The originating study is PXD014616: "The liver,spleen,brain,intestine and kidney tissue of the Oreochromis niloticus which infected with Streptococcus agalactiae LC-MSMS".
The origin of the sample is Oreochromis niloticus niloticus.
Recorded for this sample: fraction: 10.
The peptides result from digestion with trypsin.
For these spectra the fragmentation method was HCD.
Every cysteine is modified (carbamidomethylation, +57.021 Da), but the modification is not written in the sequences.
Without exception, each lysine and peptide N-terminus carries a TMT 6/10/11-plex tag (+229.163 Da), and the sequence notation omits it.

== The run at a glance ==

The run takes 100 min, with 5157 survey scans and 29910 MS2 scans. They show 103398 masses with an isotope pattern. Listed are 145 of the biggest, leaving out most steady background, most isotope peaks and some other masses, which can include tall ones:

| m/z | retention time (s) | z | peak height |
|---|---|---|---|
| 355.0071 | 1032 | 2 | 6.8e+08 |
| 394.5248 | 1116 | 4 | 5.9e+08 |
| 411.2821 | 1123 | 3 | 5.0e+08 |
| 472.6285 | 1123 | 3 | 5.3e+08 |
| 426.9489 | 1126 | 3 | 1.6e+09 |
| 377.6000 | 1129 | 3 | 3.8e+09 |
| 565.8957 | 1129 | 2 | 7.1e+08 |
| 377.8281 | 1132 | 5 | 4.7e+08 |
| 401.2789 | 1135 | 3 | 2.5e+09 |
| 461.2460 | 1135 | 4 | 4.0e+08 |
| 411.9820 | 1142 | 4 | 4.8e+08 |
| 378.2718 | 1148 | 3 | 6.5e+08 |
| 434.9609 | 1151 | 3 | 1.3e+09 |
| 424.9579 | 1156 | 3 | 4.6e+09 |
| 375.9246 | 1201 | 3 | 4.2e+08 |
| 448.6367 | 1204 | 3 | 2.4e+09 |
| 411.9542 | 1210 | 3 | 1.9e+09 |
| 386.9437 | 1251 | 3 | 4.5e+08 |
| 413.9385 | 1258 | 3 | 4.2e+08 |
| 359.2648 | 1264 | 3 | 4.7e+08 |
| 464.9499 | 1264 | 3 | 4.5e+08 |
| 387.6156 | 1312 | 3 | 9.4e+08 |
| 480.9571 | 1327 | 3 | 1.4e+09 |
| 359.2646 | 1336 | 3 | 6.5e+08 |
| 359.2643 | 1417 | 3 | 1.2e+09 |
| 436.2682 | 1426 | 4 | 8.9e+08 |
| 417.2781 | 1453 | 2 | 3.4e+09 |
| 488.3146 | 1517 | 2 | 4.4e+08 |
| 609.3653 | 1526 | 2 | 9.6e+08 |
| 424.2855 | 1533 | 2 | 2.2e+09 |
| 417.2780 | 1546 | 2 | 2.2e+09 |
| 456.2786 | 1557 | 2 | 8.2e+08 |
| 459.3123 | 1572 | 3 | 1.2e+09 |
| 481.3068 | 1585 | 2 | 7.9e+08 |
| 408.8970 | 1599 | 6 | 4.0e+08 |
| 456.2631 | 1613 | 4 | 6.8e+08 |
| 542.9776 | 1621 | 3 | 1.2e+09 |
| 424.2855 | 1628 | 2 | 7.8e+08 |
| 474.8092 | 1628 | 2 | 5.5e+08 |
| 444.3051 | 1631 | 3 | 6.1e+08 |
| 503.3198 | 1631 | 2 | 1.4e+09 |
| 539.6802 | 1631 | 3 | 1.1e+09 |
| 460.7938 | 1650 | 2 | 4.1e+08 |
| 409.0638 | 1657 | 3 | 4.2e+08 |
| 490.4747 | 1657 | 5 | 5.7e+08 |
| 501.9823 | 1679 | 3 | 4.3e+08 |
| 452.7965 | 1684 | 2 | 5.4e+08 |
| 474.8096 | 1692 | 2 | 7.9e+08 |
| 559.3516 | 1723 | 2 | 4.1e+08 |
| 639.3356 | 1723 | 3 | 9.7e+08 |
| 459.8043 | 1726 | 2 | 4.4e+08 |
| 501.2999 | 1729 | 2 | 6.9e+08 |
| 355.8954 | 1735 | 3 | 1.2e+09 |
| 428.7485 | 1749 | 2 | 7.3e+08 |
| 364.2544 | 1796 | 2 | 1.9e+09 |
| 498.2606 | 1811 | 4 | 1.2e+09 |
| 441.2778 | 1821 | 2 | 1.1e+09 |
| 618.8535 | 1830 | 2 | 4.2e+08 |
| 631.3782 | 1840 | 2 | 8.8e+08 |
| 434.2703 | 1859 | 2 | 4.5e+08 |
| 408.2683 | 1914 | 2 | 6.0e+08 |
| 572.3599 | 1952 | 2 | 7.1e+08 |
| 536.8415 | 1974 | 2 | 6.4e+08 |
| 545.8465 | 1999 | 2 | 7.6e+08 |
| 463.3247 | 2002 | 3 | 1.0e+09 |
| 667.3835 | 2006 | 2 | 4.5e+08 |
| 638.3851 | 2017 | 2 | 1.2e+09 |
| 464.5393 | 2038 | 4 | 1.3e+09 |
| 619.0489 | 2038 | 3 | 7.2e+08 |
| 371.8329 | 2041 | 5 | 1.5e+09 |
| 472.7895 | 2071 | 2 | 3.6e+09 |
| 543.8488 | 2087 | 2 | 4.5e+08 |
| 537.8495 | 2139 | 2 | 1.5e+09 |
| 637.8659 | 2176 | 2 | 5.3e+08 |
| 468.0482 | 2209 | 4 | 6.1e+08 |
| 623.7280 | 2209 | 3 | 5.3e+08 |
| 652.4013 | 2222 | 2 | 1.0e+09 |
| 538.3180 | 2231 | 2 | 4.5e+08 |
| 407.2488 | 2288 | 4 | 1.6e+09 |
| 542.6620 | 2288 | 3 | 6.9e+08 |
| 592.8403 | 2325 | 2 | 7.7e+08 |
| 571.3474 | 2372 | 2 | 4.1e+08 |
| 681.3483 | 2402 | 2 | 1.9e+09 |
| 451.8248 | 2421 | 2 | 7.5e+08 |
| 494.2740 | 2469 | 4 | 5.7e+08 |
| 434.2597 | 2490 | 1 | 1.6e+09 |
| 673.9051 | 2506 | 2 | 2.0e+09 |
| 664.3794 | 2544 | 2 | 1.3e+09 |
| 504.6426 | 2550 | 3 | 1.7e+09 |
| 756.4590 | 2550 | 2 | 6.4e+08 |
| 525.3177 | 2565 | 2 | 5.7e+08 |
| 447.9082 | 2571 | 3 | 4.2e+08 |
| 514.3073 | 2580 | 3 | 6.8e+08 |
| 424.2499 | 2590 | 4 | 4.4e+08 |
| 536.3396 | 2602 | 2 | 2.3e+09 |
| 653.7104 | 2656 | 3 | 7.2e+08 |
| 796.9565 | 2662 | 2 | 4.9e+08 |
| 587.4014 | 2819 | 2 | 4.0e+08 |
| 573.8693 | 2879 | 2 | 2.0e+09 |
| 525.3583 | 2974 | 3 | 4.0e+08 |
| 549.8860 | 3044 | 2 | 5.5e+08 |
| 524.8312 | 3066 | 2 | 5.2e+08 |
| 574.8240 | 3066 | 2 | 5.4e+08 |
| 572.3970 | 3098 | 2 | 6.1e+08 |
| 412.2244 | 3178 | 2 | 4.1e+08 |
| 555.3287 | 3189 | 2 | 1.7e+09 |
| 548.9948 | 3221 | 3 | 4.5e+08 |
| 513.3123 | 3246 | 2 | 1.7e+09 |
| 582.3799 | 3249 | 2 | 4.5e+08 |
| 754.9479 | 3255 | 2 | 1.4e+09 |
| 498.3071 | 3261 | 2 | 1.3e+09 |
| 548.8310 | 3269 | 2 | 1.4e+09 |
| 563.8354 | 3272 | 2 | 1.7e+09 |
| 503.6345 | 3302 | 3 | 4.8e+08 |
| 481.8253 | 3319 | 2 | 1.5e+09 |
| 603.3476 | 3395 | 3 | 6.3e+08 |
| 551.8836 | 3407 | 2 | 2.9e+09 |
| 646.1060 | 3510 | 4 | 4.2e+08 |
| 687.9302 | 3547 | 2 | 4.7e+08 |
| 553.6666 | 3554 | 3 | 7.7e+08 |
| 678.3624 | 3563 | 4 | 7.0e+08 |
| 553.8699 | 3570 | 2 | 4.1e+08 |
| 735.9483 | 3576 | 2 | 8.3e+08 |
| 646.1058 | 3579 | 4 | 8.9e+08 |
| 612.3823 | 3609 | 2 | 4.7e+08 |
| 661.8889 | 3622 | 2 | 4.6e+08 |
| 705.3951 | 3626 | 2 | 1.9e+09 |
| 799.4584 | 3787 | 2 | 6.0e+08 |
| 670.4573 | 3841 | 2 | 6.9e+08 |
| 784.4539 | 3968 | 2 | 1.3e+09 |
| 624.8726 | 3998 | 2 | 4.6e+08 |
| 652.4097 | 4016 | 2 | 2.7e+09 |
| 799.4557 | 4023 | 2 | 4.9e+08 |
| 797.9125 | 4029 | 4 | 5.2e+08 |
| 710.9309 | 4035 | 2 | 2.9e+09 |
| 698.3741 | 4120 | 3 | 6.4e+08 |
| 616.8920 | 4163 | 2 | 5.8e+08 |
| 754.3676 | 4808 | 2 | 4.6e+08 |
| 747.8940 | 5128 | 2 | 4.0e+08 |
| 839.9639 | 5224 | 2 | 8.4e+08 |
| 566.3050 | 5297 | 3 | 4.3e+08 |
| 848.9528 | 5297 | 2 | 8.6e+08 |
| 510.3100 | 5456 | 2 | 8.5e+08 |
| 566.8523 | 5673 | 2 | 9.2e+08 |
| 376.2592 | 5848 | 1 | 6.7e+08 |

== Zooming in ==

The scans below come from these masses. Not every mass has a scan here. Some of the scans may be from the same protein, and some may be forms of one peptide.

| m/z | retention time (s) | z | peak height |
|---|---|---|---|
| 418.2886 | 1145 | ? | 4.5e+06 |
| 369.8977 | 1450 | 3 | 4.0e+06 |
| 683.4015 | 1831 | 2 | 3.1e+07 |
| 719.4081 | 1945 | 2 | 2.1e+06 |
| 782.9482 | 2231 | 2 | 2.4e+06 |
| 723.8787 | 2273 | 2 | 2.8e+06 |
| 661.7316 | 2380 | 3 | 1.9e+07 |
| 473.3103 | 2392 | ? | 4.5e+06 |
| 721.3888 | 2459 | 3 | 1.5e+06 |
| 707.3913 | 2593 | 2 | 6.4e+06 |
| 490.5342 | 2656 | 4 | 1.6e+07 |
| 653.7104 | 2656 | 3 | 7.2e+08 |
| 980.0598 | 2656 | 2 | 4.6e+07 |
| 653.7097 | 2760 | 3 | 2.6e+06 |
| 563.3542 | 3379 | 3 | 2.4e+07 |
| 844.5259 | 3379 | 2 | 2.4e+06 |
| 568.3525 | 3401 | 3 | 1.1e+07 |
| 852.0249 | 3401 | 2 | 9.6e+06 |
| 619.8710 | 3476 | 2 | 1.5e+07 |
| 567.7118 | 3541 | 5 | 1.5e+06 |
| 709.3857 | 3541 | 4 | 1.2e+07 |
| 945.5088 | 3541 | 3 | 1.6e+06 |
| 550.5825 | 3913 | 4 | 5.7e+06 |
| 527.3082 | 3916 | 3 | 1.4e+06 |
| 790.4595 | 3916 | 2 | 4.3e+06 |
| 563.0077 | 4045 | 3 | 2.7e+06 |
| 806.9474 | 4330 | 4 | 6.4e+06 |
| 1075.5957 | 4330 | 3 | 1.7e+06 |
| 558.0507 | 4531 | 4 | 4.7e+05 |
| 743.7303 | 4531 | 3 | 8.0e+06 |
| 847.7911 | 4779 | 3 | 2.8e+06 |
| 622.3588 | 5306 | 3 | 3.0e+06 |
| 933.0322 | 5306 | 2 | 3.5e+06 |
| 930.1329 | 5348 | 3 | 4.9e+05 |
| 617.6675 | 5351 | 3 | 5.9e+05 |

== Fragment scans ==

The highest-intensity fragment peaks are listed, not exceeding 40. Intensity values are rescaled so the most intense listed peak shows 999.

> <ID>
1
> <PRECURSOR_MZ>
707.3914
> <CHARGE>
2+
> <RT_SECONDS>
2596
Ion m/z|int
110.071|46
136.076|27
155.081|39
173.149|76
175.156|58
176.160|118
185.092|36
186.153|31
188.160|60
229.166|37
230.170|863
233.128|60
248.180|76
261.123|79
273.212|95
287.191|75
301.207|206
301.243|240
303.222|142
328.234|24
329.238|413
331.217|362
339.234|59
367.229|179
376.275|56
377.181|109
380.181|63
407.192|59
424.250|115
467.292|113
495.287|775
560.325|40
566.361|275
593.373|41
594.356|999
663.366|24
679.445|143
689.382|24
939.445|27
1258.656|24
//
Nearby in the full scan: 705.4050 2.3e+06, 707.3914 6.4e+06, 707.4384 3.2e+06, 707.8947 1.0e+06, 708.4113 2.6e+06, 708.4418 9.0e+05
Assignments:
* 136.076 = immonium Y
* 230.170 = cleaved tag
* 287.191 = b1
* 376.275 = y1
* 939.445 = b7
Proposed sequence: GTGMEYAVK (prob. 0.60)
Source protein: Ribosomal protein S6 kinase (RPS6KA3, A0A669EEV3), if the peptide is right

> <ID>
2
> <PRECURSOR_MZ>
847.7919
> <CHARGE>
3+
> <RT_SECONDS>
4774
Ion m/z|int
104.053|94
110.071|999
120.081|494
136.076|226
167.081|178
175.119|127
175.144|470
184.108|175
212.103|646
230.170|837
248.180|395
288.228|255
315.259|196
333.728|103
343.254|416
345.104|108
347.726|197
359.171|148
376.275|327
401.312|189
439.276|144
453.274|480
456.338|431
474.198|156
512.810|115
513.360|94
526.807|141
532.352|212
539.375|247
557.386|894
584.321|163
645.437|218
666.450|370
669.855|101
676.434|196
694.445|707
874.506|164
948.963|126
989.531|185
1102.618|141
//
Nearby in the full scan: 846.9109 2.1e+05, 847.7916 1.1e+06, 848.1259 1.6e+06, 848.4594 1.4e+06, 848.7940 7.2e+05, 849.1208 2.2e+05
Assignments: nothing assigned
Proposed sequence: no reliable match

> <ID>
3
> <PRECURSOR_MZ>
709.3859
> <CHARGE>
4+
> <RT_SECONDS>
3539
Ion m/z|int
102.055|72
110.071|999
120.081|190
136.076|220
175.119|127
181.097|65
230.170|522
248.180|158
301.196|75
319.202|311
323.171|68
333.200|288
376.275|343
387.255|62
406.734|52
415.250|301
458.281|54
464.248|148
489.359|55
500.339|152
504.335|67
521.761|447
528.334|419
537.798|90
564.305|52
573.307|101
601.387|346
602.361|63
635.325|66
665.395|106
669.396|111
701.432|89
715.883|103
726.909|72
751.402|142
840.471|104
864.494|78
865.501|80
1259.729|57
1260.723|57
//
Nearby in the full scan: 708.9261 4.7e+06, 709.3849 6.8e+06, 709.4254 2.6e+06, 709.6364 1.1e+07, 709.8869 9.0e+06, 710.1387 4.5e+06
Assignments:
* 110.071 = immonium H
* 120.081 = immonium F
* 136.076 = immonium Y
* 230.170 = cleaved tag
* 301.196 = y3^2
* 333.200 = b4^2
* 376.275 = y1
* 387.255 = a2
* 406.734 = b5^2
* 415.250 = b2
* 464.248 = b6^2
* 500.339 = a3
* 504.335 = y2
* 521.761 = b7^2
* 528.334 = b3
* 601.387 = y3
* 635.325 = b9^2
* 665.395 = b4
* 669.396 = y7^2
* 726.909 = y8^2
* 840.471 = y10^2
* 865.501 = y5
Proposed sequence: GQIHFDDINIDKDYTPQK (prob. 0.99)
Source protein: Si:ch211-107o10.3 (si:ch211-107o10.3, A0A669B336)

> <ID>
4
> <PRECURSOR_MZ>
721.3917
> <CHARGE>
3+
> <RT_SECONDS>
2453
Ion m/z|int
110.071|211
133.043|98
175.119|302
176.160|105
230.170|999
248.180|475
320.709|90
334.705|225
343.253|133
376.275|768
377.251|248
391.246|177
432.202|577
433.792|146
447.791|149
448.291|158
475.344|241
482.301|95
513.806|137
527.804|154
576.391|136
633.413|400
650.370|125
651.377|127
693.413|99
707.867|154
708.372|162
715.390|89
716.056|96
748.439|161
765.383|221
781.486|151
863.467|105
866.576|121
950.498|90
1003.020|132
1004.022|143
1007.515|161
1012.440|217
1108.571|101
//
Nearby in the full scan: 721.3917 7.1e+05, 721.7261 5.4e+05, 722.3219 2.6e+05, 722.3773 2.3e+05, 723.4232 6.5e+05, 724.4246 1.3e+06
Assignments:
* 133.043 = immonium C(cam)
* 230.170 = cleaved tag
* 334.705 = b4^2
* 376.275 = y1
* 391.246 = b5^2
* 447.791 = b6^2
* 448.291 = b6^2+i
* 475.344 = y2
* 527.804 = b7^2
* 576.391 = y3
* 633.413 = y4
* 651.377 = b4-NH3
* 707.867 = b11^2
* 708.372 = b11^2+i
* 715.390 = prec-H2O^3
* 748.439 = y5
* 765.383 = b12^2
* 781.486 = b5
* 863.467 = y6
* 950.498 = y7
* 1007.515 = y8
* 1108.571 = y9
Proposed sequence: RGPQLICTGSDDGTVK (prob. 0.99)
Source protein: U5 small nuclear ribonucleoprotein 40 kDa protein (SNRNP40, A0A669D1J6)

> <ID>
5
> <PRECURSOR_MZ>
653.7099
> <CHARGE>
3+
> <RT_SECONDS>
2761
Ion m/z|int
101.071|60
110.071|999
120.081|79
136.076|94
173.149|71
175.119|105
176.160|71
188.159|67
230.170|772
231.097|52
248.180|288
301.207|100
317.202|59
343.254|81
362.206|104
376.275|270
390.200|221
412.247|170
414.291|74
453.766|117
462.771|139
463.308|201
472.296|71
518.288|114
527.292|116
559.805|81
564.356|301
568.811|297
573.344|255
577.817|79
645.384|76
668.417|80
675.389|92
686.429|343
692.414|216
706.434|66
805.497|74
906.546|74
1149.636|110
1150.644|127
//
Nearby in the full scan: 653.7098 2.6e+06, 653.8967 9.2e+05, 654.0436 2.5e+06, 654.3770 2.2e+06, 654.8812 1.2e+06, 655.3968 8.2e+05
Assignments:
* 101.071 = immonium Q
* 110.071 = immonium H
* 230.170 = cleaved tag
* 231.097 = int(TE)
* 376.275 = y1
* 412.247 = b5^2
* 453.766 = b6-H2O^2
* 462.771 = b6^2
* 463.308 = y2
* 472.296 = b2
* 527.292 = b7^2
* 564.356 = y3
* 573.344 = b3
* 577.817 = b8^2
* 668.417 = b4-H2O
* 675.389 = y4-NH3
* 686.429 = b4
* 692.414 = y4
* 805.497 = y5
* 906.546 = y6
Proposed sequence: EITIHTETIQTSK (prob. 0.98)
Source protein: Si:ch211-156l18.7 (KRT19, A0A669C559)

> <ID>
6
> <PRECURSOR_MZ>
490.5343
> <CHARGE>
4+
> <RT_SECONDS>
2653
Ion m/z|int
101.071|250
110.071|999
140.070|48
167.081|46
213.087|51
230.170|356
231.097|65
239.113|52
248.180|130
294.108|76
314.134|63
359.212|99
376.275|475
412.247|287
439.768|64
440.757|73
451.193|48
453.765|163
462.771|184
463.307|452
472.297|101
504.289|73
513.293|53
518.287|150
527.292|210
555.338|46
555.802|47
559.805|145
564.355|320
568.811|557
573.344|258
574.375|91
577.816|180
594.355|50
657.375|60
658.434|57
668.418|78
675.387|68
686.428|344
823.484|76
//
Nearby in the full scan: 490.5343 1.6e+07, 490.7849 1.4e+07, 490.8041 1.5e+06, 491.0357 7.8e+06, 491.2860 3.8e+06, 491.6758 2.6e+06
The same neutral mass as scan 5, at another charge, but 2 min earlier. Recurring here: scan 5's b4, b5^2, b6^2, b7^2, b8^2, y1, y2 and y3.
Assignments:
* 101.071 = immonium Q
* 110.071 = immonium H
* 213.087 = int(TE-H2O)
* 230.170 = cleaved tag
* 231.097 = int(TE)
* 239.113 = int(HT)
* 359.212 = b1
* 376.275 = y1
* 412.247 = b5^2
* 453.765 = b6-H2O^2
* 462.771 = b6^2
* 463.307 = y2
* 472.297 = b2
* 518.287 = b7-H2O^2
* 527.292 = b7^2
* 555.338 = b3-H2O
* 564.355 = y3
* 573.344 = b3
* 577.816 = b8^2
* 658.434 = a4
* 668.418 = b4-H2O
* 675.387 = y4-NH3
* 686.428 = b4
* 823.484 = b5
Proposed sequence: EITIHTETIQTSK (prob. 0.99)
Source protein: Si:ch211-156l18.7 (KRT19, A0A669C559)

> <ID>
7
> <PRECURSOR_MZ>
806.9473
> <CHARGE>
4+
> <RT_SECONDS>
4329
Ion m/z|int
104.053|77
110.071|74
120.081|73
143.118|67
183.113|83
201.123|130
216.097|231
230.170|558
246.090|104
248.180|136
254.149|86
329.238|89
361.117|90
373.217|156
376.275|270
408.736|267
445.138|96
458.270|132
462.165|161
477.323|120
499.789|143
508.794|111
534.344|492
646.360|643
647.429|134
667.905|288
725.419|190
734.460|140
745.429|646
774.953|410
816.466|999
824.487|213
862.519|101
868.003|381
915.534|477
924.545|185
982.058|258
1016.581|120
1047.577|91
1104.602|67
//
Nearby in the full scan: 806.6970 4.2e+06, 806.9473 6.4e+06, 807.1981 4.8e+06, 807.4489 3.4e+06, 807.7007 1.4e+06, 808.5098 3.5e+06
Assignments:
* 104.053 = immonium M
* 183.113 = int(VT-H2O)
* 201.123 = int(VT)
* 216.097 = int(TN)
* 230.170 = cleaved tag
* 246.090 = int(NM)
* 329.238 = b1
* 361.117 = int(NMD)
* 376.275 = y1
* 462.165 = int(TNMD)
* 477.323 = y2
* 534.344 = y3
* 646.360 = b4
* 647.429 = y4
* 667.905 = y8^2
* 725.419 = y9^2
* 734.460 = y5
* 745.429 = b5
* 774.953 = y10^2
* 816.466 = b6
* 824.487 = y11^2
* 862.519 = y6
* 868.003 = y12^2
* 915.534 = b7
* 924.545 = y13^2
* 982.058 = y14^2
* 1016.581 = b8
* 1047.577 = y15^2
* 1104.602 = y16^2
Proposed sequence: VSTEVAVTNMDLSVVDKDQSIGTK isolated at M+1 (prob. 0.98)
Source protein: Dolichyl-diphosphooligosaccharide--protein glycosyltransferase subunit 2 (RPN2, A0A669BH19)

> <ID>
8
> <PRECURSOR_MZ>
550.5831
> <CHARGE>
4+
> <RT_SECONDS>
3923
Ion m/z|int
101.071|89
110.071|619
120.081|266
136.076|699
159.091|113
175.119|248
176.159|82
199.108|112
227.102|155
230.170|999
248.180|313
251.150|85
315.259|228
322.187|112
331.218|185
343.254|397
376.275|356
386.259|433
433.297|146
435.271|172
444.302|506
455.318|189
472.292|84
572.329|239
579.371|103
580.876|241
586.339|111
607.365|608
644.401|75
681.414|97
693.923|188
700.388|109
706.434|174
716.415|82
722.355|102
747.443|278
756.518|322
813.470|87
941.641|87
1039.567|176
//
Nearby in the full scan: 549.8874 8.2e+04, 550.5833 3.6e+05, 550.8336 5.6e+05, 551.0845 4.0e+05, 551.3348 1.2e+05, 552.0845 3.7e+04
Assignments:
* 101.071 = immonium Q
* 110.071 = immonium H
* 120.081 = immonium F
* 136.076 = immonium Y
* 175.119 = y1
* 199.108 = int(PE-CO)
* 227.102 = int(PE)
* 230.170 = cleaved tag
* 251.150 = int(HL)
* 322.187 = y2
* 331.218 = b1
* 435.271 = y3
* 444.302 = b2
* 455.318 = int(PK)
* 572.329 = y4
* 579.371 = a3
* 580.876 = b6^2
* 607.365 = b3
* 681.414 = int(PKPE)
* 693.923 = b8^2
* 700.388 = y5
* 706.434 = b4
* 747.443 = y10^2
* 813.470 = y6
* 1039.567 = y8
Proposed sequence: TLYVPKPEIQHLFR (prob. 0.99)
Source protein: Dolichyl-diphosphooligosaccharide--protein glycosyltransferase subunit 2 (RPN2, A0A669BH19)

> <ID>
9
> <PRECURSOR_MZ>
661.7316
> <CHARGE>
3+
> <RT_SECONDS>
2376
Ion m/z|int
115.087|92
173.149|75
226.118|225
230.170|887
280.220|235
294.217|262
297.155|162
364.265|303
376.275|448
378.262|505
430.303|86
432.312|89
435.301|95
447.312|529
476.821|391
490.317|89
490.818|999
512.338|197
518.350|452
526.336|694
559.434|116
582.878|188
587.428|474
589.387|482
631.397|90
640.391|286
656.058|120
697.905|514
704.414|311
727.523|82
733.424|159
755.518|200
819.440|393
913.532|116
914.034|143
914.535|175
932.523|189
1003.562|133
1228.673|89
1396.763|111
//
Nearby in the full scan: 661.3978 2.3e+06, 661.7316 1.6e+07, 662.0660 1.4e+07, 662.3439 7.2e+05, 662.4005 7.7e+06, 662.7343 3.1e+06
Assignments:
* 226.118 = int(PQ)
* 230.170 = cleaved tag
* 294.217 = b1^2
* 297.155 = int(APQ)
* 376.275 = y1
* 378.262 = b3^2
* 447.312 = y2
* 490.818 = b5^2
* 518.350 = y3
* 526.336 = b6^2
* 559.434 = a1
* 582.878 = b7^2
* 587.428 = b1
* 589.387 = y4
* 640.391 = b8^2
* 656.058 = prec-NH3^3
* 697.905 = b9^2
* 704.414 = y5
* 727.523 = a3
* 733.424 = b10^2
* 755.518 = b3
* 819.440 = y6
* 932.523 = y7
* 1003.562 = y8
* 1228.673 = y10
* 1396.763 = y12
Proposed sequence: KPAPQALDDAAAK (prob. 0.99)
Source protein: Si:ch211-107o10.3 (si:ch211-107o10.3, A0A669B336)

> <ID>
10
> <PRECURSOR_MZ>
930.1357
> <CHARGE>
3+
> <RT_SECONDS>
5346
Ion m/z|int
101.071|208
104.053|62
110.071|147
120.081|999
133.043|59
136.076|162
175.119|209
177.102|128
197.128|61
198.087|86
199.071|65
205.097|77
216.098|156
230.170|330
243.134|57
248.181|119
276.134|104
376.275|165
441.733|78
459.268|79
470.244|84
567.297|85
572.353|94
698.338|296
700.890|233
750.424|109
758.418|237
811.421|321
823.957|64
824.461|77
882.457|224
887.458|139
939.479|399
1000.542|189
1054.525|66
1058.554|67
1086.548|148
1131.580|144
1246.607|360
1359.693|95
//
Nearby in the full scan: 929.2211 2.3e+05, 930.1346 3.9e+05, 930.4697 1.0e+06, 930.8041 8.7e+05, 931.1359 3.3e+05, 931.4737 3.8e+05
Assignments:
* 101.071 = immonium Q
* 104.053 = immonium M
* 120.081 = immonium F
* 136.076 = immonium Y
* 175.119 = y1
* 177.102 = int(GF-CO)
* 198.087 = int(QS-H2O)
* 205.097 = int(GF)
* 216.098 = int(QS)
* 230.170 = cleaved tag
* 243.134 = int(LE)
* 276.134 = int(FQ)
* 459.268 = y4
* 567.297 = b3
* 572.353 = y5
* 698.338 = b4
* 758.418 = y7
* 811.421 = b5
* 882.457 = b6
* 887.458 = y8
* 939.479 = b7
* 1000.542 = y9
* 1058.554 = a8
* 1086.548 = b8
* 1131.580 = y10
* 1246.607 = y11
* 1359.693 = y12
Proposed sequence: YSSMLAGFQSQIN(+0.98)MLEGELANVR (prob. 0.90)
Source protein: Si:ch211-156l18.7 (KRT19, A0A669C559)

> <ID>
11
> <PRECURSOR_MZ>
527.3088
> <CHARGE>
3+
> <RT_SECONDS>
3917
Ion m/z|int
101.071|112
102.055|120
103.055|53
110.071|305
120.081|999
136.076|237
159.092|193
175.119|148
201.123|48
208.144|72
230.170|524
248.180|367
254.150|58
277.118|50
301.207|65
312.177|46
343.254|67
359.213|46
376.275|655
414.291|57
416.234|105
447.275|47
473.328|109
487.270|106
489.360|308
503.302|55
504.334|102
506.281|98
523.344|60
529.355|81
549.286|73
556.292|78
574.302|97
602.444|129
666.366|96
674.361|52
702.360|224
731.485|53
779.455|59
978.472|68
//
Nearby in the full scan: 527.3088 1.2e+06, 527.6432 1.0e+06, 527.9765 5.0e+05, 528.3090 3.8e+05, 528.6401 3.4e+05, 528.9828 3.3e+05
Assignments:
* 101.071 = immonium Q
* 102.055 = immonium E
* 120.081 = immonium F
* 230.170 = cleaved tag
* 277.118 = int(FE)
* 301.207 = b1
* 376.275 = y1
* 416.234 = b2
* 487.270 = b3
* 489.360 = y2
* 556.292 = b4-H2O
* 574.302 = b4
* 602.444 = y3
* 674.361 = a5
* 702.360 = b5
* 731.485 = y4
* 978.472 = b7
Proposed sequence: ADASQFELLK (prob. 0.99)
Source protein: a variant or close relative of Ribosomal protein S6 kinase (RPS6KA3, A0A669EEV3)

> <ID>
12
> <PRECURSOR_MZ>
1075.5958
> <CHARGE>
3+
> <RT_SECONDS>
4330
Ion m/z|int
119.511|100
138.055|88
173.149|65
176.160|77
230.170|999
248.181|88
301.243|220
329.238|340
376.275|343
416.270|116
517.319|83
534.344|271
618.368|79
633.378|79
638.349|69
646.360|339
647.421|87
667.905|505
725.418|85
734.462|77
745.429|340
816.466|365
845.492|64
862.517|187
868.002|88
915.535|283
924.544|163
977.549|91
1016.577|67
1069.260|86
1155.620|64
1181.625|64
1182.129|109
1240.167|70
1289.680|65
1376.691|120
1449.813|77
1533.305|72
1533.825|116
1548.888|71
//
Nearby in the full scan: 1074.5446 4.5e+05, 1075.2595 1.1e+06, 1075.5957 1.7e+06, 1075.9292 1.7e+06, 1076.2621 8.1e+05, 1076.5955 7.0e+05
Assignments:
* 230.170 = cleaved tag
* 301.243 = a1
* 329.238 = b1
* 376.275 = y1
* 416.270 = b2
* 517.319 = b3
* 534.344 = y3
* 618.368 = a4
* 646.360 = b4
* 647.421 = y4
* 667.905 = y8^2
* 725.418 = y9^2
* 734.462 = y5
* 745.429 = b5
* 816.466 = b6
* 845.492 = y6-NH3
* 862.517 = y6
* 868.002 = y12^2
* 915.535 = b7
* 924.544 = y13^2
* 977.549 = y7
* 1016.577 = b8
* 1069.260 = prec-H2O^3
* 1181.625 = b18^2
* 1182.129 = b18^2+i
* 1240.167 = y19^2
* 1376.691 = b11
* 1548.888 = y10
Proposed sequence: VSTEVAVTNMDLSVVDKDQSIGTK isolated at M+1 (prob. 0.99)
Source protein: Dolichyl-diphosphooligosaccharide--protein glycosyltransferase subunit 2 (RPN2, A0A669BH19)

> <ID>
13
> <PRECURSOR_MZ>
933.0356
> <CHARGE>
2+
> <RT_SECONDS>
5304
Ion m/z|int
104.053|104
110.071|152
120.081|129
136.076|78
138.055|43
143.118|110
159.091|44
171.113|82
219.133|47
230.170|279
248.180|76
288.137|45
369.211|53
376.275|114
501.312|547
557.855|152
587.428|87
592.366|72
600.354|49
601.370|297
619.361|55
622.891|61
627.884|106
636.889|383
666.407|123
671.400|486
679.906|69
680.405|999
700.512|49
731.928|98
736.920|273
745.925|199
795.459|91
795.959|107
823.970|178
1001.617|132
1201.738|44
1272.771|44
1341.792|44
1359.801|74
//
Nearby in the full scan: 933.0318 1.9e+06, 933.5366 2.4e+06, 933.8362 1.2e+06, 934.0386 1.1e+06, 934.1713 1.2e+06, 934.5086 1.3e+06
Assignments:
* 104.053 = immonium M
* 143.118 = int(GL-CO)
* 159.091 = immonium W
* 171.113 = int(GL)
* 219.133 = y2
* 230.170 = cleaved tag
* 288.137 = int(MVG)
* 587.428 = b1
* 592.366 = b6-H2O^2
* 601.370 = b6^2
* 627.884 = b7-H2O^2
* 636.889 = b7^2
* 671.400 = b8-H2O^2
* 680.405 = b8^2
* 700.512 = b2
* 736.920 = b9-H2O^2
* 745.925 = b9^2
* 795.459 = b10^2
* 795.959 = b10^2+i
* 823.970 = b11^2
* 1001.617 = b4
* 1201.738 = b6
* 1272.771 = b7
* 1341.792 = b8-H2O
* 1359.801 = b8
Proposed sequence: KLWDLSASMVGLS (prob. 0.99)
Source protein: Si:ch211-107o10.3 (si:ch211-107o10.3, A0A669B336)

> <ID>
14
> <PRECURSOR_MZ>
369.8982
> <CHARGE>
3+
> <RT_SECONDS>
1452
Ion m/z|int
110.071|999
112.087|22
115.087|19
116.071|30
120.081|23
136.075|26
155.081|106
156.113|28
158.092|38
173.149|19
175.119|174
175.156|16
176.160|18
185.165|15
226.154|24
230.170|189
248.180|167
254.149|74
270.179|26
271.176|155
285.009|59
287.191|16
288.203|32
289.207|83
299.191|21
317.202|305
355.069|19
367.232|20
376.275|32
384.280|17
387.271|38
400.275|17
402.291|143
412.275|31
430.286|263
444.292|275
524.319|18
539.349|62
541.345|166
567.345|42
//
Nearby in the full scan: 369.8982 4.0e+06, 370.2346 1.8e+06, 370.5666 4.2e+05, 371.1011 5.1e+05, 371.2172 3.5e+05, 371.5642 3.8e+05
Assignments:
* 110.071 = immonium H
* 112.087 = immonium R-NH3
* 155.081 = int(PG)
* 158.092 = y1-NH3
* 175.119 = y1
* 230.170 = cleaved tag
* 254.149 = int(PGV)
* 270.179 = int(GVI)
* 271.176 = y5^2
* 288.203 = y2
* 289.207 = a1
* 317.202 = b1
* 367.232 = int(PGVI)
* 387.271 = y3
* 402.291 = a2
* 412.275 = b2-H2O
* 430.286 = b2
* 444.292 = y4
* 524.319 = y5-NH3
* 539.349 = a3
* 541.345 = y5
* 567.345 = b3
Proposed sequence: SLHPGVIR (prob. 0.99)
Source protein: Si:ch211-107o10.3 (si:ch211-107o10.3, A0A669B336)

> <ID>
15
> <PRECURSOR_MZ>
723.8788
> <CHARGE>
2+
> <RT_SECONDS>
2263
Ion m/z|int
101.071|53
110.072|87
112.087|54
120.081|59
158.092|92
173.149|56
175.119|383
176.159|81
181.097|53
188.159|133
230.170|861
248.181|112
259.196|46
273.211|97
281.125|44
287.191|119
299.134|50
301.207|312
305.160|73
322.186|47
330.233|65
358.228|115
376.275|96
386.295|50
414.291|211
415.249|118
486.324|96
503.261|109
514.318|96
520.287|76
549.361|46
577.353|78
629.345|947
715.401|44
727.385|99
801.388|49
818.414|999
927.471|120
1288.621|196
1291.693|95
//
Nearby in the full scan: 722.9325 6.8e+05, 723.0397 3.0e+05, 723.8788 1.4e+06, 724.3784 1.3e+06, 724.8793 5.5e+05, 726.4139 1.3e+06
Assignments:
* 112.087 = immonium R-NH3
* 120.081 = immonium F
* 158.092 = y1-NH3
* 175.119 = y1
* 230.170 = cleaved tag
* 259.196 = a1
* 281.125 = int(PSN-H2O)
* 287.191 = b1
* 299.134 = int(PSN)
* 305.160 = y2-NH3
* 322.186 = y2
* 330.233 = a2
* 358.228 = b2
* 415.249 = b3
* 486.324 = a4
* 503.261 = y4-NH3
* 514.318 = b4
* 520.287 = y4
* 629.345 = b5
* 801.388 = y7-NH3
* 818.414 = y7
* 927.471 = b8
Proposed sequence: GAGVDPSNPTFR (prob. 0.99)
Source protein: Calretinin (CALB2, I3JYT1)

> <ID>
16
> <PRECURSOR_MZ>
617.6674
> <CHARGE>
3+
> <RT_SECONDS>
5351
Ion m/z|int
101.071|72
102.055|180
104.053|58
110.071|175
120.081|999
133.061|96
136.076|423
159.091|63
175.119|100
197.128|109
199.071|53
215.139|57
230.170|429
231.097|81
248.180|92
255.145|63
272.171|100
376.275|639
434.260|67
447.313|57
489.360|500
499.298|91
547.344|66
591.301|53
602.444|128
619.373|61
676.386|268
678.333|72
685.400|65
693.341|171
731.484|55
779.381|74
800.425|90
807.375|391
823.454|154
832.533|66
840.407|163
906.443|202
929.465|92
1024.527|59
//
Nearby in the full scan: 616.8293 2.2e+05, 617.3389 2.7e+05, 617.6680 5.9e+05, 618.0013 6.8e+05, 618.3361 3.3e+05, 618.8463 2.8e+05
Assignments:
* 101.071 = immonium Q
* 102.055 = immonium E
* 120.081 = immonium F
* 175.119 = y1
* 230.170 = cleaved tag
* 255.145 = y2-NH3
* 272.171 = y2
* 434.260 = b2
* 499.298 = y4
* 547.344 = b3
* 676.386 = b4
* 685.400 = y6
* 800.425 = y7
* 823.454 = b5
* 929.465 = y8
Proposed sequence: GFLEFVEDSVQVPR (prob. 0.99)
Source protein: FMR1 autosomal homolog 1 (FXR1, A0A669BV48)

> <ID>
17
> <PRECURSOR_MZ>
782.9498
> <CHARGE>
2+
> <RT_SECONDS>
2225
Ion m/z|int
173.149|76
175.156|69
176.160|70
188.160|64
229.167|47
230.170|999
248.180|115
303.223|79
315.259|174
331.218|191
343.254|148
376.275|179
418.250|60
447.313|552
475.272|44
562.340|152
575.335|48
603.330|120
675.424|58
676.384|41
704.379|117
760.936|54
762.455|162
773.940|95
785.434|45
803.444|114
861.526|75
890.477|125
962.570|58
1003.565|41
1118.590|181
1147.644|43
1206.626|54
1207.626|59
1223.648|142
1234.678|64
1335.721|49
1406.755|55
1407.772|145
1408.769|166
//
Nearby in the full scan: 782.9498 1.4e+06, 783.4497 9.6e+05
Assignments:
* 230.170 = cleaved tag
* 303.223 = a1
* 331.218 = b1
* 376.275 = y1
* 418.250 = b2
* 447.313 = y2
* 475.272 = b3
* 562.340 = y3
* 575.335 = a4
* 603.330 = b4
* 675.424 = y4
* 676.384 = a5
* 704.379 = b5
* 762.455 = y5
* 773.940 = prec-H2O^2
* 785.434 = b6-H2O
* 803.444 = b6
* 861.526 = y6
* 890.477 = b7
* 962.570 = y7
* 1003.565 = b8
* 1118.590 = b9
* 1147.644 = y9
* 1234.678 = y10
Proposed sequence: TSGQTVSIDAK (prob. 0.99)
Source protein: AP-3 complex subunit delta-1 (AP3D1, A0A669CG80)

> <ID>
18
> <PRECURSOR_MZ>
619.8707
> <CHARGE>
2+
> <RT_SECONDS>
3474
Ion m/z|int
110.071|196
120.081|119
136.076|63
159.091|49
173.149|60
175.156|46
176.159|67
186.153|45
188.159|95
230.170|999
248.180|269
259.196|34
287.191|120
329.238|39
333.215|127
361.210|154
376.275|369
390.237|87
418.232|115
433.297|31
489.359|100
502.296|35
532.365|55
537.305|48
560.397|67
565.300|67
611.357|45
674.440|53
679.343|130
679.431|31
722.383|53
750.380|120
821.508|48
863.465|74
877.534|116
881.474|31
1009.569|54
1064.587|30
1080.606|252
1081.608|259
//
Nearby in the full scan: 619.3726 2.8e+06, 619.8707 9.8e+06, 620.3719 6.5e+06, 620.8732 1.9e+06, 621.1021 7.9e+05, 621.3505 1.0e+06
Assignments:
* 120.081 = immonium F
* 230.170 = cleaved tag
* 259.196 = a1
* 287.191 = b1
* 376.275 = y1
* 390.237 = a2
* 418.232 = b2
* 489.359 = y2
* 537.305 = a3
* 560.397 = y3
* 565.300 = b3
* 611.357 = prec-NH3^2
* 674.440 = y4
* 679.343 = b4
* 722.383 = a5
* 750.380 = b5
* 821.508 = y5
* 863.465 = b6
Proposed sequence: GMFNALK (prob. 0.99)
Source protein: ATP synthase peripheral stalk subunit d (LOC100697434, A0A669DC94)

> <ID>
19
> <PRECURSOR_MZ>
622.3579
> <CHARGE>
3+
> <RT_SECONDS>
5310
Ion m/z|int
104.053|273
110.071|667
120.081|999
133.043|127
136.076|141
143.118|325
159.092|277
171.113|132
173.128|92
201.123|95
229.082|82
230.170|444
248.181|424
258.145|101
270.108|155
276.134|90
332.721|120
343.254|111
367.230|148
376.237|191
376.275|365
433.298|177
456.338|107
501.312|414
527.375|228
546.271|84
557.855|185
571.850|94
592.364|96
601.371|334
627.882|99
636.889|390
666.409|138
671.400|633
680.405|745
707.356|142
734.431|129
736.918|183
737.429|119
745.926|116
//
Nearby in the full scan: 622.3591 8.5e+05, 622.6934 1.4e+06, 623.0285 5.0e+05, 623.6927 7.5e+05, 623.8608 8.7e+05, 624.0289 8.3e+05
Same neutral mass as scan 13, at another charge and at about the same time. Recurring here: that scan's b6^2, b7^2, b8^2 and b9^2.
Assignments:
* 104.053 = immonium M
* 143.118 = int(GL-CO)
* 159.092 = immonium W
* 171.113 = int(GL)
* 201.123 = y2-H2O
* 230.170 = cleaved tag
* 258.145 = y3-H2O
* 501.312 = b4^2
* 557.855 = b5^2
* 592.364 = b6-H2O^2
* 601.371 = b6^2
* 627.882 = b7-H2O^2
* 636.889 = b7^2
* 671.400 = b8-H2O^2
* 680.405 = b8^2
* 736.918 = b9-H2O^2
* 745.926 = b9^2
Proposed sequence: KLWDLSASMVGLS (prob. 0.99)
Source protein: Si:ch211-107o10.3 (si:ch211-107o10.3, A0A669B336)

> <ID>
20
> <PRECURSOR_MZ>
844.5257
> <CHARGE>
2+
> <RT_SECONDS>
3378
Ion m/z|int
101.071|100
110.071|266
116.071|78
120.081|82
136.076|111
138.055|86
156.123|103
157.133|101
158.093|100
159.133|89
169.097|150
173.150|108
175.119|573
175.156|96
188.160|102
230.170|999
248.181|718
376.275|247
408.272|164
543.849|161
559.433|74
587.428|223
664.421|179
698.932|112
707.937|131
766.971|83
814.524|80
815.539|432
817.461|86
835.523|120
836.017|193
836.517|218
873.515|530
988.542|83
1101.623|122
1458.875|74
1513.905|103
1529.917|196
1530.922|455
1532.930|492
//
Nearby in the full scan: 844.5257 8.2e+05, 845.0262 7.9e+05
Assignments:
* 101.071 = immonium Q
* 158.093 = y1-NH3
* 175.119 = y1
* 230.170 = cleaved tag
* 543.849 = b6^2
* 559.433 = a1
* 587.428 = b1
* 664.421 = b8^2
* 698.932 = b9-H2O^2
* 707.937 = b9^2
* 815.539 = b3
* 835.523 = prec-H2O^2
* 836.017 = prec-NH3^2
* 836.517 = prec-NH3^2+i
* 873.515 = y8
* 988.542 = y9
* 1101.623 = y10
Proposed sequence: KLDLASLQSVR (prob. 0.99)
Source protein: Si:ch211-107o10.3 (si:ch211-107o10.3, A0A669B336)

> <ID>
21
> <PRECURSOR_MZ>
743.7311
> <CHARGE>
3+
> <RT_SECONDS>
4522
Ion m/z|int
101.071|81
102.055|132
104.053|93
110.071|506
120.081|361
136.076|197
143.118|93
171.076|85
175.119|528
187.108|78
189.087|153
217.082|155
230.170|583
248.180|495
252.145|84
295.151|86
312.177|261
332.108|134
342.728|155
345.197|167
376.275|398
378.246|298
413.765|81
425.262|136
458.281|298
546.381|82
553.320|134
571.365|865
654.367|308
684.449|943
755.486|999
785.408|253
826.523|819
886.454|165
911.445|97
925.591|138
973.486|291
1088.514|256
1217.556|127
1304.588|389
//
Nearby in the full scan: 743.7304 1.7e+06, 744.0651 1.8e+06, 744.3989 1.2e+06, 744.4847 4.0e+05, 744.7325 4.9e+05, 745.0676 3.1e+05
Assignments:
* 101.071 = immonium Q
* 102.055 = immonium E
* 104.053 = immonium M
* 110.071 = immonium H
* 171.076 = int(ST-H2O)
* 175.119 = y1
* 187.108 = int(VS)
* 189.087 = int(ST)
* 217.082 = int(SE)
* 230.170 = cleaved tag
* 295.151 = y2-NH3
* 312.177 = y2
* 332.108 = int(SED)
* 345.197 = b1
* 425.262 = y3
* 458.281 = b2
* 553.320 = y4
* 571.365 = b3
* 654.367 = y5
* 684.449 = b4
* 755.486 = b5
* 785.408 = y6
* 826.523 = b6
* 886.454 = y7
* 925.591 = b7
* 973.486 = y8
* 1088.514 = y9
* 1217.556 = y10
* 1304.588 = y11
Proposed sequence: DLLLAAVSEDSTMTQIHR (prob. 0.99)
Source protein: Dolichyl-diphosphooligosaccharide--protein glycosyltransferase subunit 2 (RPN2, A0A669BH19)

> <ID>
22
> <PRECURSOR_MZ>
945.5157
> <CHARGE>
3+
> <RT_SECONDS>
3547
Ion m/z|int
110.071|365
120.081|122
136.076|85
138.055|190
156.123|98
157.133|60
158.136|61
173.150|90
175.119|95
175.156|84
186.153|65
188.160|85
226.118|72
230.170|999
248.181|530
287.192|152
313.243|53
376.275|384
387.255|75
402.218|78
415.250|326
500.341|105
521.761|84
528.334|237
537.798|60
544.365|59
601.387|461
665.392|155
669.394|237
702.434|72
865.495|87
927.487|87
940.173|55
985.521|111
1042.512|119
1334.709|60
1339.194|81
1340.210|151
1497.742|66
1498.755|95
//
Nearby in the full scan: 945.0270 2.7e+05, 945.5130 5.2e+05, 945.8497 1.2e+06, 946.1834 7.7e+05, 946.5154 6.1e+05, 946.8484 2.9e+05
Same neutral mass as scan 3, at another charge and at about the same time. Shared peaks include scan 3's b2, b3, b4, b7^2, y1, y3, y5 and y7^2.
Assignments:
* 110.071 = immonium H
* 120.081 = immonium F
* 136.076 = immonium Y
* 226.118 = int(PQ)
* 230.170 = cleaved tag
* 287.192 = b1
* 376.275 = y1
* 387.255 = a2
* 415.250 = b2
* 500.341 = a3
* 521.761 = b7^2
* 528.334 = b3
* 601.387 = y3
* 665.392 = b4
* 669.394 = y7^2
* 702.434 = y4
* 865.495 = y5
* 927.487 = b6
* 985.521 = b13^2
* 1042.512 = b7
* 1497.742 = b11
* 1498.755 = b11+i
Proposed sequence: GQIHFDDINIDKDYTPQK (prob. 0.99)
Source protein: Si:ch211-107o10.3 (si:ch211-107o10.3, A0A669B336)

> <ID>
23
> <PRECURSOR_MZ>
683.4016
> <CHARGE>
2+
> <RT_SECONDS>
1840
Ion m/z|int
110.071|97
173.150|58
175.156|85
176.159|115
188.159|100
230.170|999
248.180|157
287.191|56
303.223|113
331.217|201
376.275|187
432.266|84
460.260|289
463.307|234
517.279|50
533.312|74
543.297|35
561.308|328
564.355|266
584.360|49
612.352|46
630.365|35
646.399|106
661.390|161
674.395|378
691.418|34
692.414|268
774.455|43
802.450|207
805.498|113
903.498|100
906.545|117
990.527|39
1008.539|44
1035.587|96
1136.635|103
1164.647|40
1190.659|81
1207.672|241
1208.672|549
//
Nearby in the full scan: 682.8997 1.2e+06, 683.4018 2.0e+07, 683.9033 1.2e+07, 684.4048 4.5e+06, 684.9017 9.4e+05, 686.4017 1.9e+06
Relative to scan 5, the neutral mass is about 593.32 Da lighter. Recurring here: that scan's y1, y2, y3, y4, y5 and y6.
Assignments:
* 230.170 = cleaved tag
* 303.223 = a1
* 331.217 = b1
* 376.275 = y1
* 432.266 = a2
* 460.260 = b2
* 463.307 = y2
* 533.312 = a3
* 543.297 = b3-H2O
* 561.308 = b3
* 564.355 = y3
* 646.399 = a4
* 674.395 = b4
* 692.414 = y4
* 774.455 = a5
* 802.450 = b5
* 805.498 = y5
* 903.498 = b6
* 906.545 = y6
* 990.527 = b7
* 1035.587 = y7
Proposed sequence: TETIQTSK (prob. 0.99)
Source protein: Si:ch211-156l18.7 (KRT19, A0A669C559)

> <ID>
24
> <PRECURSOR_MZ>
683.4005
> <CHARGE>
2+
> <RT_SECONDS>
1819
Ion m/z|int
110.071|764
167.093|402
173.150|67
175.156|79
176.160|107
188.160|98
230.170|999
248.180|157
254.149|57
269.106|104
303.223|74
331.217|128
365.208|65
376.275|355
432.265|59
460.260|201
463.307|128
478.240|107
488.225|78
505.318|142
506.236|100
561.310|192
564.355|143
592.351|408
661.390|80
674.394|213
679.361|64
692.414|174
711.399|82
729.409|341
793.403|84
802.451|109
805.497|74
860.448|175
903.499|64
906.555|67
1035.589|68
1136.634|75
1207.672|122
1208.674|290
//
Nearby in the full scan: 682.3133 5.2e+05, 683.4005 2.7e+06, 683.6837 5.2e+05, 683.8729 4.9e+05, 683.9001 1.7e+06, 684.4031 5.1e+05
Same precursor as scan 23 and at about the same time. Shared peaks include that scan's b5, b6, y1, y2, y3, y4, y5 and y7.
Assignments:
* 230.170 = cleaved tag
* 303.223 = a1
* 331.217 = b1
* 376.275 = y1
* 432.265 = a2
* 460.260 = b2
* 463.307 = y2
* 561.310 = b3
* 564.355 = y3
* 674.394 = b4
* 692.414 = y4
* 802.451 = b5
* 805.497 = y5
* 903.499 = b6
* 1035.589 = y7
Proposed sequence: TETIQTSK (prob. 0.99)
Source protein: Si:ch211-156l18.7 (KRT19, A0A669C559)

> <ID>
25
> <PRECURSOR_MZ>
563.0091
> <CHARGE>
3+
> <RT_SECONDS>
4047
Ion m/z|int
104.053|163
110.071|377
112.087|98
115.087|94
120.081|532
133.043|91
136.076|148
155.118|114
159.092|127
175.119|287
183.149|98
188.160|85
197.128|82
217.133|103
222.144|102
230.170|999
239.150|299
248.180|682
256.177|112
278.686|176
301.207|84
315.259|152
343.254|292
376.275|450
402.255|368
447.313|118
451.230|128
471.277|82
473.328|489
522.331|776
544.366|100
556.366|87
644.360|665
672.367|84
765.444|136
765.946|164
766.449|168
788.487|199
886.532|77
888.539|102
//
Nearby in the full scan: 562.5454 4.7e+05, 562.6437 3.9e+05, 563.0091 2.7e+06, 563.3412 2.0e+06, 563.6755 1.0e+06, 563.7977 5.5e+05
Assignments:
* 112.087 = immonium R-NH3
* 120.081 = immonium F
* 159.092 = immonium W
* 230.170 = cleaved tag
* 315.259 = a1
* 343.254 = b1
* 376.275 = y1
* 473.328 = y2
* 522.331 = y7^2
* 544.366 = y3
* 644.360 = b3
* 788.487 = y5
Proposed sequence: IWDVRPFAPK (prob. 0.99)
Source protein: U5 small nuclear ribonucleoprotein 40 kDa protein (SNRNP40, A0A669D1J6)

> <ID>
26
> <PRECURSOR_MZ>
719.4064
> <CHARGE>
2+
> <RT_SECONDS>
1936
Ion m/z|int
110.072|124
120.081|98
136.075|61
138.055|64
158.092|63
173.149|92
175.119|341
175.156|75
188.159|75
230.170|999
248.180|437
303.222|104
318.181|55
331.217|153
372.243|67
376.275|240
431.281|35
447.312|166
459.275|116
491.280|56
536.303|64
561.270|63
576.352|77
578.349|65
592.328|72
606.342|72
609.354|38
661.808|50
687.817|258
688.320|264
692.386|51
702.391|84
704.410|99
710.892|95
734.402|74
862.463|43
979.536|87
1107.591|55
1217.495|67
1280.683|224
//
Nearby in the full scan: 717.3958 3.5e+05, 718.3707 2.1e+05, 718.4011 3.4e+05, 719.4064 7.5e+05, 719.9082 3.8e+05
Assignments:
* 120.081 = immonium F
* 230.170 = cleaved tag
* 303.222 = a1
* 331.217 = b1
* 376.275 = y1
* 431.281 = a2
* 447.312 = y2
* 459.275 = b2
* 576.352 = y3
* 578.349 = a3
* 606.342 = b3
* 704.410 = y4
* 710.892 = prec-NH3^2
* 734.402 = b4
* 862.463 = b5
* 979.536 = y6
* 1107.591 = y7
Proposed sequence: TQFQQEAK (prob. 0.99)
Source protein: Ig-like domain-containing protein (crtam, I3JAV1)

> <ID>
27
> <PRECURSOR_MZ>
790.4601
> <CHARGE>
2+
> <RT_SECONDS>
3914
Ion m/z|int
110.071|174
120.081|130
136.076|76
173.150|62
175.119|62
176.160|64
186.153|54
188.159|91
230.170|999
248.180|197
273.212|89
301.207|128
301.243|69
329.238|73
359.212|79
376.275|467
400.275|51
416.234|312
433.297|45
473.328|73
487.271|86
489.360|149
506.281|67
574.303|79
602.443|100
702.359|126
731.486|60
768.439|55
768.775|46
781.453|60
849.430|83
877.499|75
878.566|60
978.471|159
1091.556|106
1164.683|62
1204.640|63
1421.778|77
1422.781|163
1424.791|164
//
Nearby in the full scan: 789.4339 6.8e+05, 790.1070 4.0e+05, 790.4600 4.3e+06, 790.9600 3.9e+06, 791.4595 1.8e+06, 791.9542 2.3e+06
The same neutral mass as scan 11, at another charge and at about the same time. Shared peaks include that scan's b3, b4, b5, b7, y1, y2, y3 and y4.
Assignments:
* 120.081 = immonium F
* 230.170 = cleaved tag
* 273.212 = a1
* 301.207 = b1
* 376.275 = y1
* 416.234 = b2
* 487.271 = b3
* 489.360 = y2
* 574.303 = b4
* 602.443 = y3
* 702.359 = b5
* 731.486 = y4
* 781.453 = prec-H2O^2
* 849.430 = b6
* 978.471 = b7
* 1091.556 = b8
* 1164.683 = y8
* 1204.640 = b9
Proposed sequence: ADASQFELLK (prob. 0.99)
Source protein: a variant or close relative of Ribosomal protein S6 kinase (RPS6KA3, A0A669EEV3)

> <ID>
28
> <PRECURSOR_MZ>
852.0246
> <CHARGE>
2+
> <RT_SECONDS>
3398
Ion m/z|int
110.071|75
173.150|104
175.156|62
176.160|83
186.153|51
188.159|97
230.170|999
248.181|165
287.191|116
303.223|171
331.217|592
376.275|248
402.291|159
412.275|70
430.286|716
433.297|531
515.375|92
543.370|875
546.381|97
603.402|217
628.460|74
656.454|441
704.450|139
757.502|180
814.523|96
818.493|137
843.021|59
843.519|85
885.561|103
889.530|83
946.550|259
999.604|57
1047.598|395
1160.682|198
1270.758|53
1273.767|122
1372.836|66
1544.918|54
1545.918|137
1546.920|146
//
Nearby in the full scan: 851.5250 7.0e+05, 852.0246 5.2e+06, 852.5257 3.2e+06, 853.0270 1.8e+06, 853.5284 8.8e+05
Assignments:
* 230.170 = cleaved tag
* 303.223 = a1
* 331.217 = b1
* 376.275 = y1
* 402.291 = a2
* 412.275 = b2-H2O
* 430.286 = b2
* 433.297 = y2
* 515.375 = a3
* 543.370 = b3
* 546.381 = y3
* 603.402 = y4
* 628.460 = a4
* 656.454 = b4
* 704.450 = y5
* 757.502 = b5
* 814.523 = b6
* 818.493 = y6
* 843.021 = prec-H2O^2
* 843.519 = prec-NH3^2
* 885.561 = b7
* 889.530 = y7
* 946.550 = y8
* 999.604 = b8
* 1047.598 = y9
* 1160.682 = y10
* 1270.758 = b11
* 1273.767 = y11
* 1372.836 = y12
Proposed sequence: TVLITGANTGIGK (prob. 0.99)
Source protein: Si:ch211-107o10.3 (si:ch211-107o10.3, A0A669B336)

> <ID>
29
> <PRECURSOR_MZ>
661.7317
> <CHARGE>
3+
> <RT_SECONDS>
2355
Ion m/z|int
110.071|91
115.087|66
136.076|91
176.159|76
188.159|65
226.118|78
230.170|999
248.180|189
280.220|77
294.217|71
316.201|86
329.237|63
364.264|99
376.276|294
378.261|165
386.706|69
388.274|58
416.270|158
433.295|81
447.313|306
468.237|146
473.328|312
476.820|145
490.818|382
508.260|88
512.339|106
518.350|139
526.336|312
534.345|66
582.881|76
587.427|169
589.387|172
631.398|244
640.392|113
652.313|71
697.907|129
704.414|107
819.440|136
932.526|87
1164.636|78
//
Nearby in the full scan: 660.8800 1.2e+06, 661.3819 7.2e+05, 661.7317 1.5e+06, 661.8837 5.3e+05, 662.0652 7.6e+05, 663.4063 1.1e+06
The same precursor as scan 9 and at about the same time. Shared peaks include scan 9's b9^2, y1, y2, y3, y4, y5, y6 and y7.
Assignments:
* 226.118 = int(PQ)
* 230.170 = cleaved tag
* 294.217 = b1^2
* 376.276 = y1
* 378.261 = b3^2
* 447.313 = y2
* 490.818 = b5^2
* 518.350 = y3
* 526.336 = b6^2
* 582.881 = b7^2
* 587.427 = b1
* 589.387 = y4
* 640.392 = b8^2
* 697.907 = b9^2
* 704.414 = y5
* 819.440 = y6
* 932.526 = y7
Proposed sequence: KPAPQALDDAAAK (prob. 0.99)
Source protein: Si:ch211-107o10.3 (si:ch211-107o10.3, A0A669B336)

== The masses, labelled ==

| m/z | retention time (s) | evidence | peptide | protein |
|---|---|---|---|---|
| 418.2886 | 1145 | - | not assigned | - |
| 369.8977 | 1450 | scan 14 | SLHPGVIR | si:ch211-107o10.3 |
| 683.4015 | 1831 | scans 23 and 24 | TETIQTSK | KRT19 |
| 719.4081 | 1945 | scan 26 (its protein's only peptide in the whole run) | TQFQQEAK | crtam (rests on one peptide) |
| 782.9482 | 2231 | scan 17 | TSGQTVSIDAK | AP3D1 |
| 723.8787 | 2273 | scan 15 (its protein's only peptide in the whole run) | GAGVDPSNPTFR | CALB2 (rests on one peptide) |
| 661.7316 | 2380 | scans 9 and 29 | KPAPQALDDAAAK | si:ch211-107o10.3 |
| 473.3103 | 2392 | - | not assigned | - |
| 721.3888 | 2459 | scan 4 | RGPQLICTGSDDGTVK | SNRNP40 |
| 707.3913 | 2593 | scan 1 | GTGMEYAVK (uncertain) | RPS6KA3, if the peptide is right |
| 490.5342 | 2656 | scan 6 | EITIHTETIQTSK | KRT19 |
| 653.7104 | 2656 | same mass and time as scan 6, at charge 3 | EITIHTETIQTSK | KRT19 |
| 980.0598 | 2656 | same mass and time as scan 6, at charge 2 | EITIHTETIQTSK | KRT19 |
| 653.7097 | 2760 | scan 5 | EITIHTETIQTSK | KRT19 |
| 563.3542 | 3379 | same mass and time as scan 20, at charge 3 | KLDLASLQSVR | si:ch211-107o10.3 |
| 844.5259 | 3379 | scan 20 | KLDLASLQSVR | si:ch211-107o10.3 |
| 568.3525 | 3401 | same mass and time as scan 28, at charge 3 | TVLITGANTGIGK | si:ch211-107o10.3 |
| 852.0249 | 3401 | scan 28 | TVLITGANTGIGK | si:ch211-107o10.3 |
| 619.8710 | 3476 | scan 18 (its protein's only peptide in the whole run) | GMFNALK | ATP synthase peripheral stalk subunit d (A0A669DC94) (rests on one peptide) |
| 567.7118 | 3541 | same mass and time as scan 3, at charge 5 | GQIHFDDINIDKDYTPQK | si:ch211-107o10.3 |
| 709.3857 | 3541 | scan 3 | GQIHFDDINIDKDYTPQK | si:ch211-107o10.3 |
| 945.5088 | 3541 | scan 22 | GQIHFDDINIDKDYTPQK | si:ch211-107o10.3 |
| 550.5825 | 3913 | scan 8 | TLYVPKPEIQHLFR | RPN2 |
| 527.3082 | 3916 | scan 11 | ADASQFELLK | a variant or close relative of RPS6KA3 |
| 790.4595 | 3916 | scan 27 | ADASQFELLK | a variant or close relative of RPS6KA3 |
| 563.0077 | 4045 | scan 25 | IWDVRPFAPK | SNRNP40 |
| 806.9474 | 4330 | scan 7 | VSTEVAVTNMDLSVVDKDQSIGTK isolated at M+1 | RPN2 |
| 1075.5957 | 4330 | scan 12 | VSTEVAVTNMDLSVVDKDQSIGTK isolated at M+1 | RPN2 |
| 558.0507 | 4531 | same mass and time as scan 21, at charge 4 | DLLLAAVSEDSTMTQIHR | RPN2 |
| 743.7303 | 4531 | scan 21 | DLLLAAVSEDSTMTQIHR | RPN2 |
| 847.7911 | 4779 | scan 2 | not assigned | - |
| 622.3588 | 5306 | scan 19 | KLWDLSASMVGLS | si:ch211-107o10.3 |
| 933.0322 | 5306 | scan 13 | KLWDLSASMVGLS | si:ch211-107o10.3 |
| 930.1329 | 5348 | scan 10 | YSSMLAGFQSQIN(+0.98)MLEGELANVR | KRT19 |
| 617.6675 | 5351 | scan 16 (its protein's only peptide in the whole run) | GFLEFVEDSVQVPR | FXR1 (rests on one peptide) |

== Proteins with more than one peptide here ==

- Scans 3, 9, 13, 14, 19, 20, 22, 28 and 29: 6 peptides of Si:ch211-107o10.3 (si:ch211-107o10.3, A0A669B336). These scans cover residues 51-63, 106-116, 191-208, 237-244 and 304-329 of its 329 residues.
- Scans 4 and 25: 2 peptides of U5 small nuclear ribonucleoprotein 40 kDa protein (SNRNP40, A0A669D1J6). These scans cover residues 152-167 and 251-260 of its 347 residues.
- Scans 5, 6, 10, 23 and 24: 3 peptides of Si:ch211-156l18.7 (KRT19, A0A669C559). These scans cover residues 282-294 and 332-354 of its 435 residues.
- Scans 7, 8, 12 and 21: 3 peptides of Dolichyl-diphosphooligosaccharide--protein glycosyltransferase subunit 2 (RPN2, A0A669BH19). These scans cover residues 118-135, 376-399 and 525-538 of its 660 residues.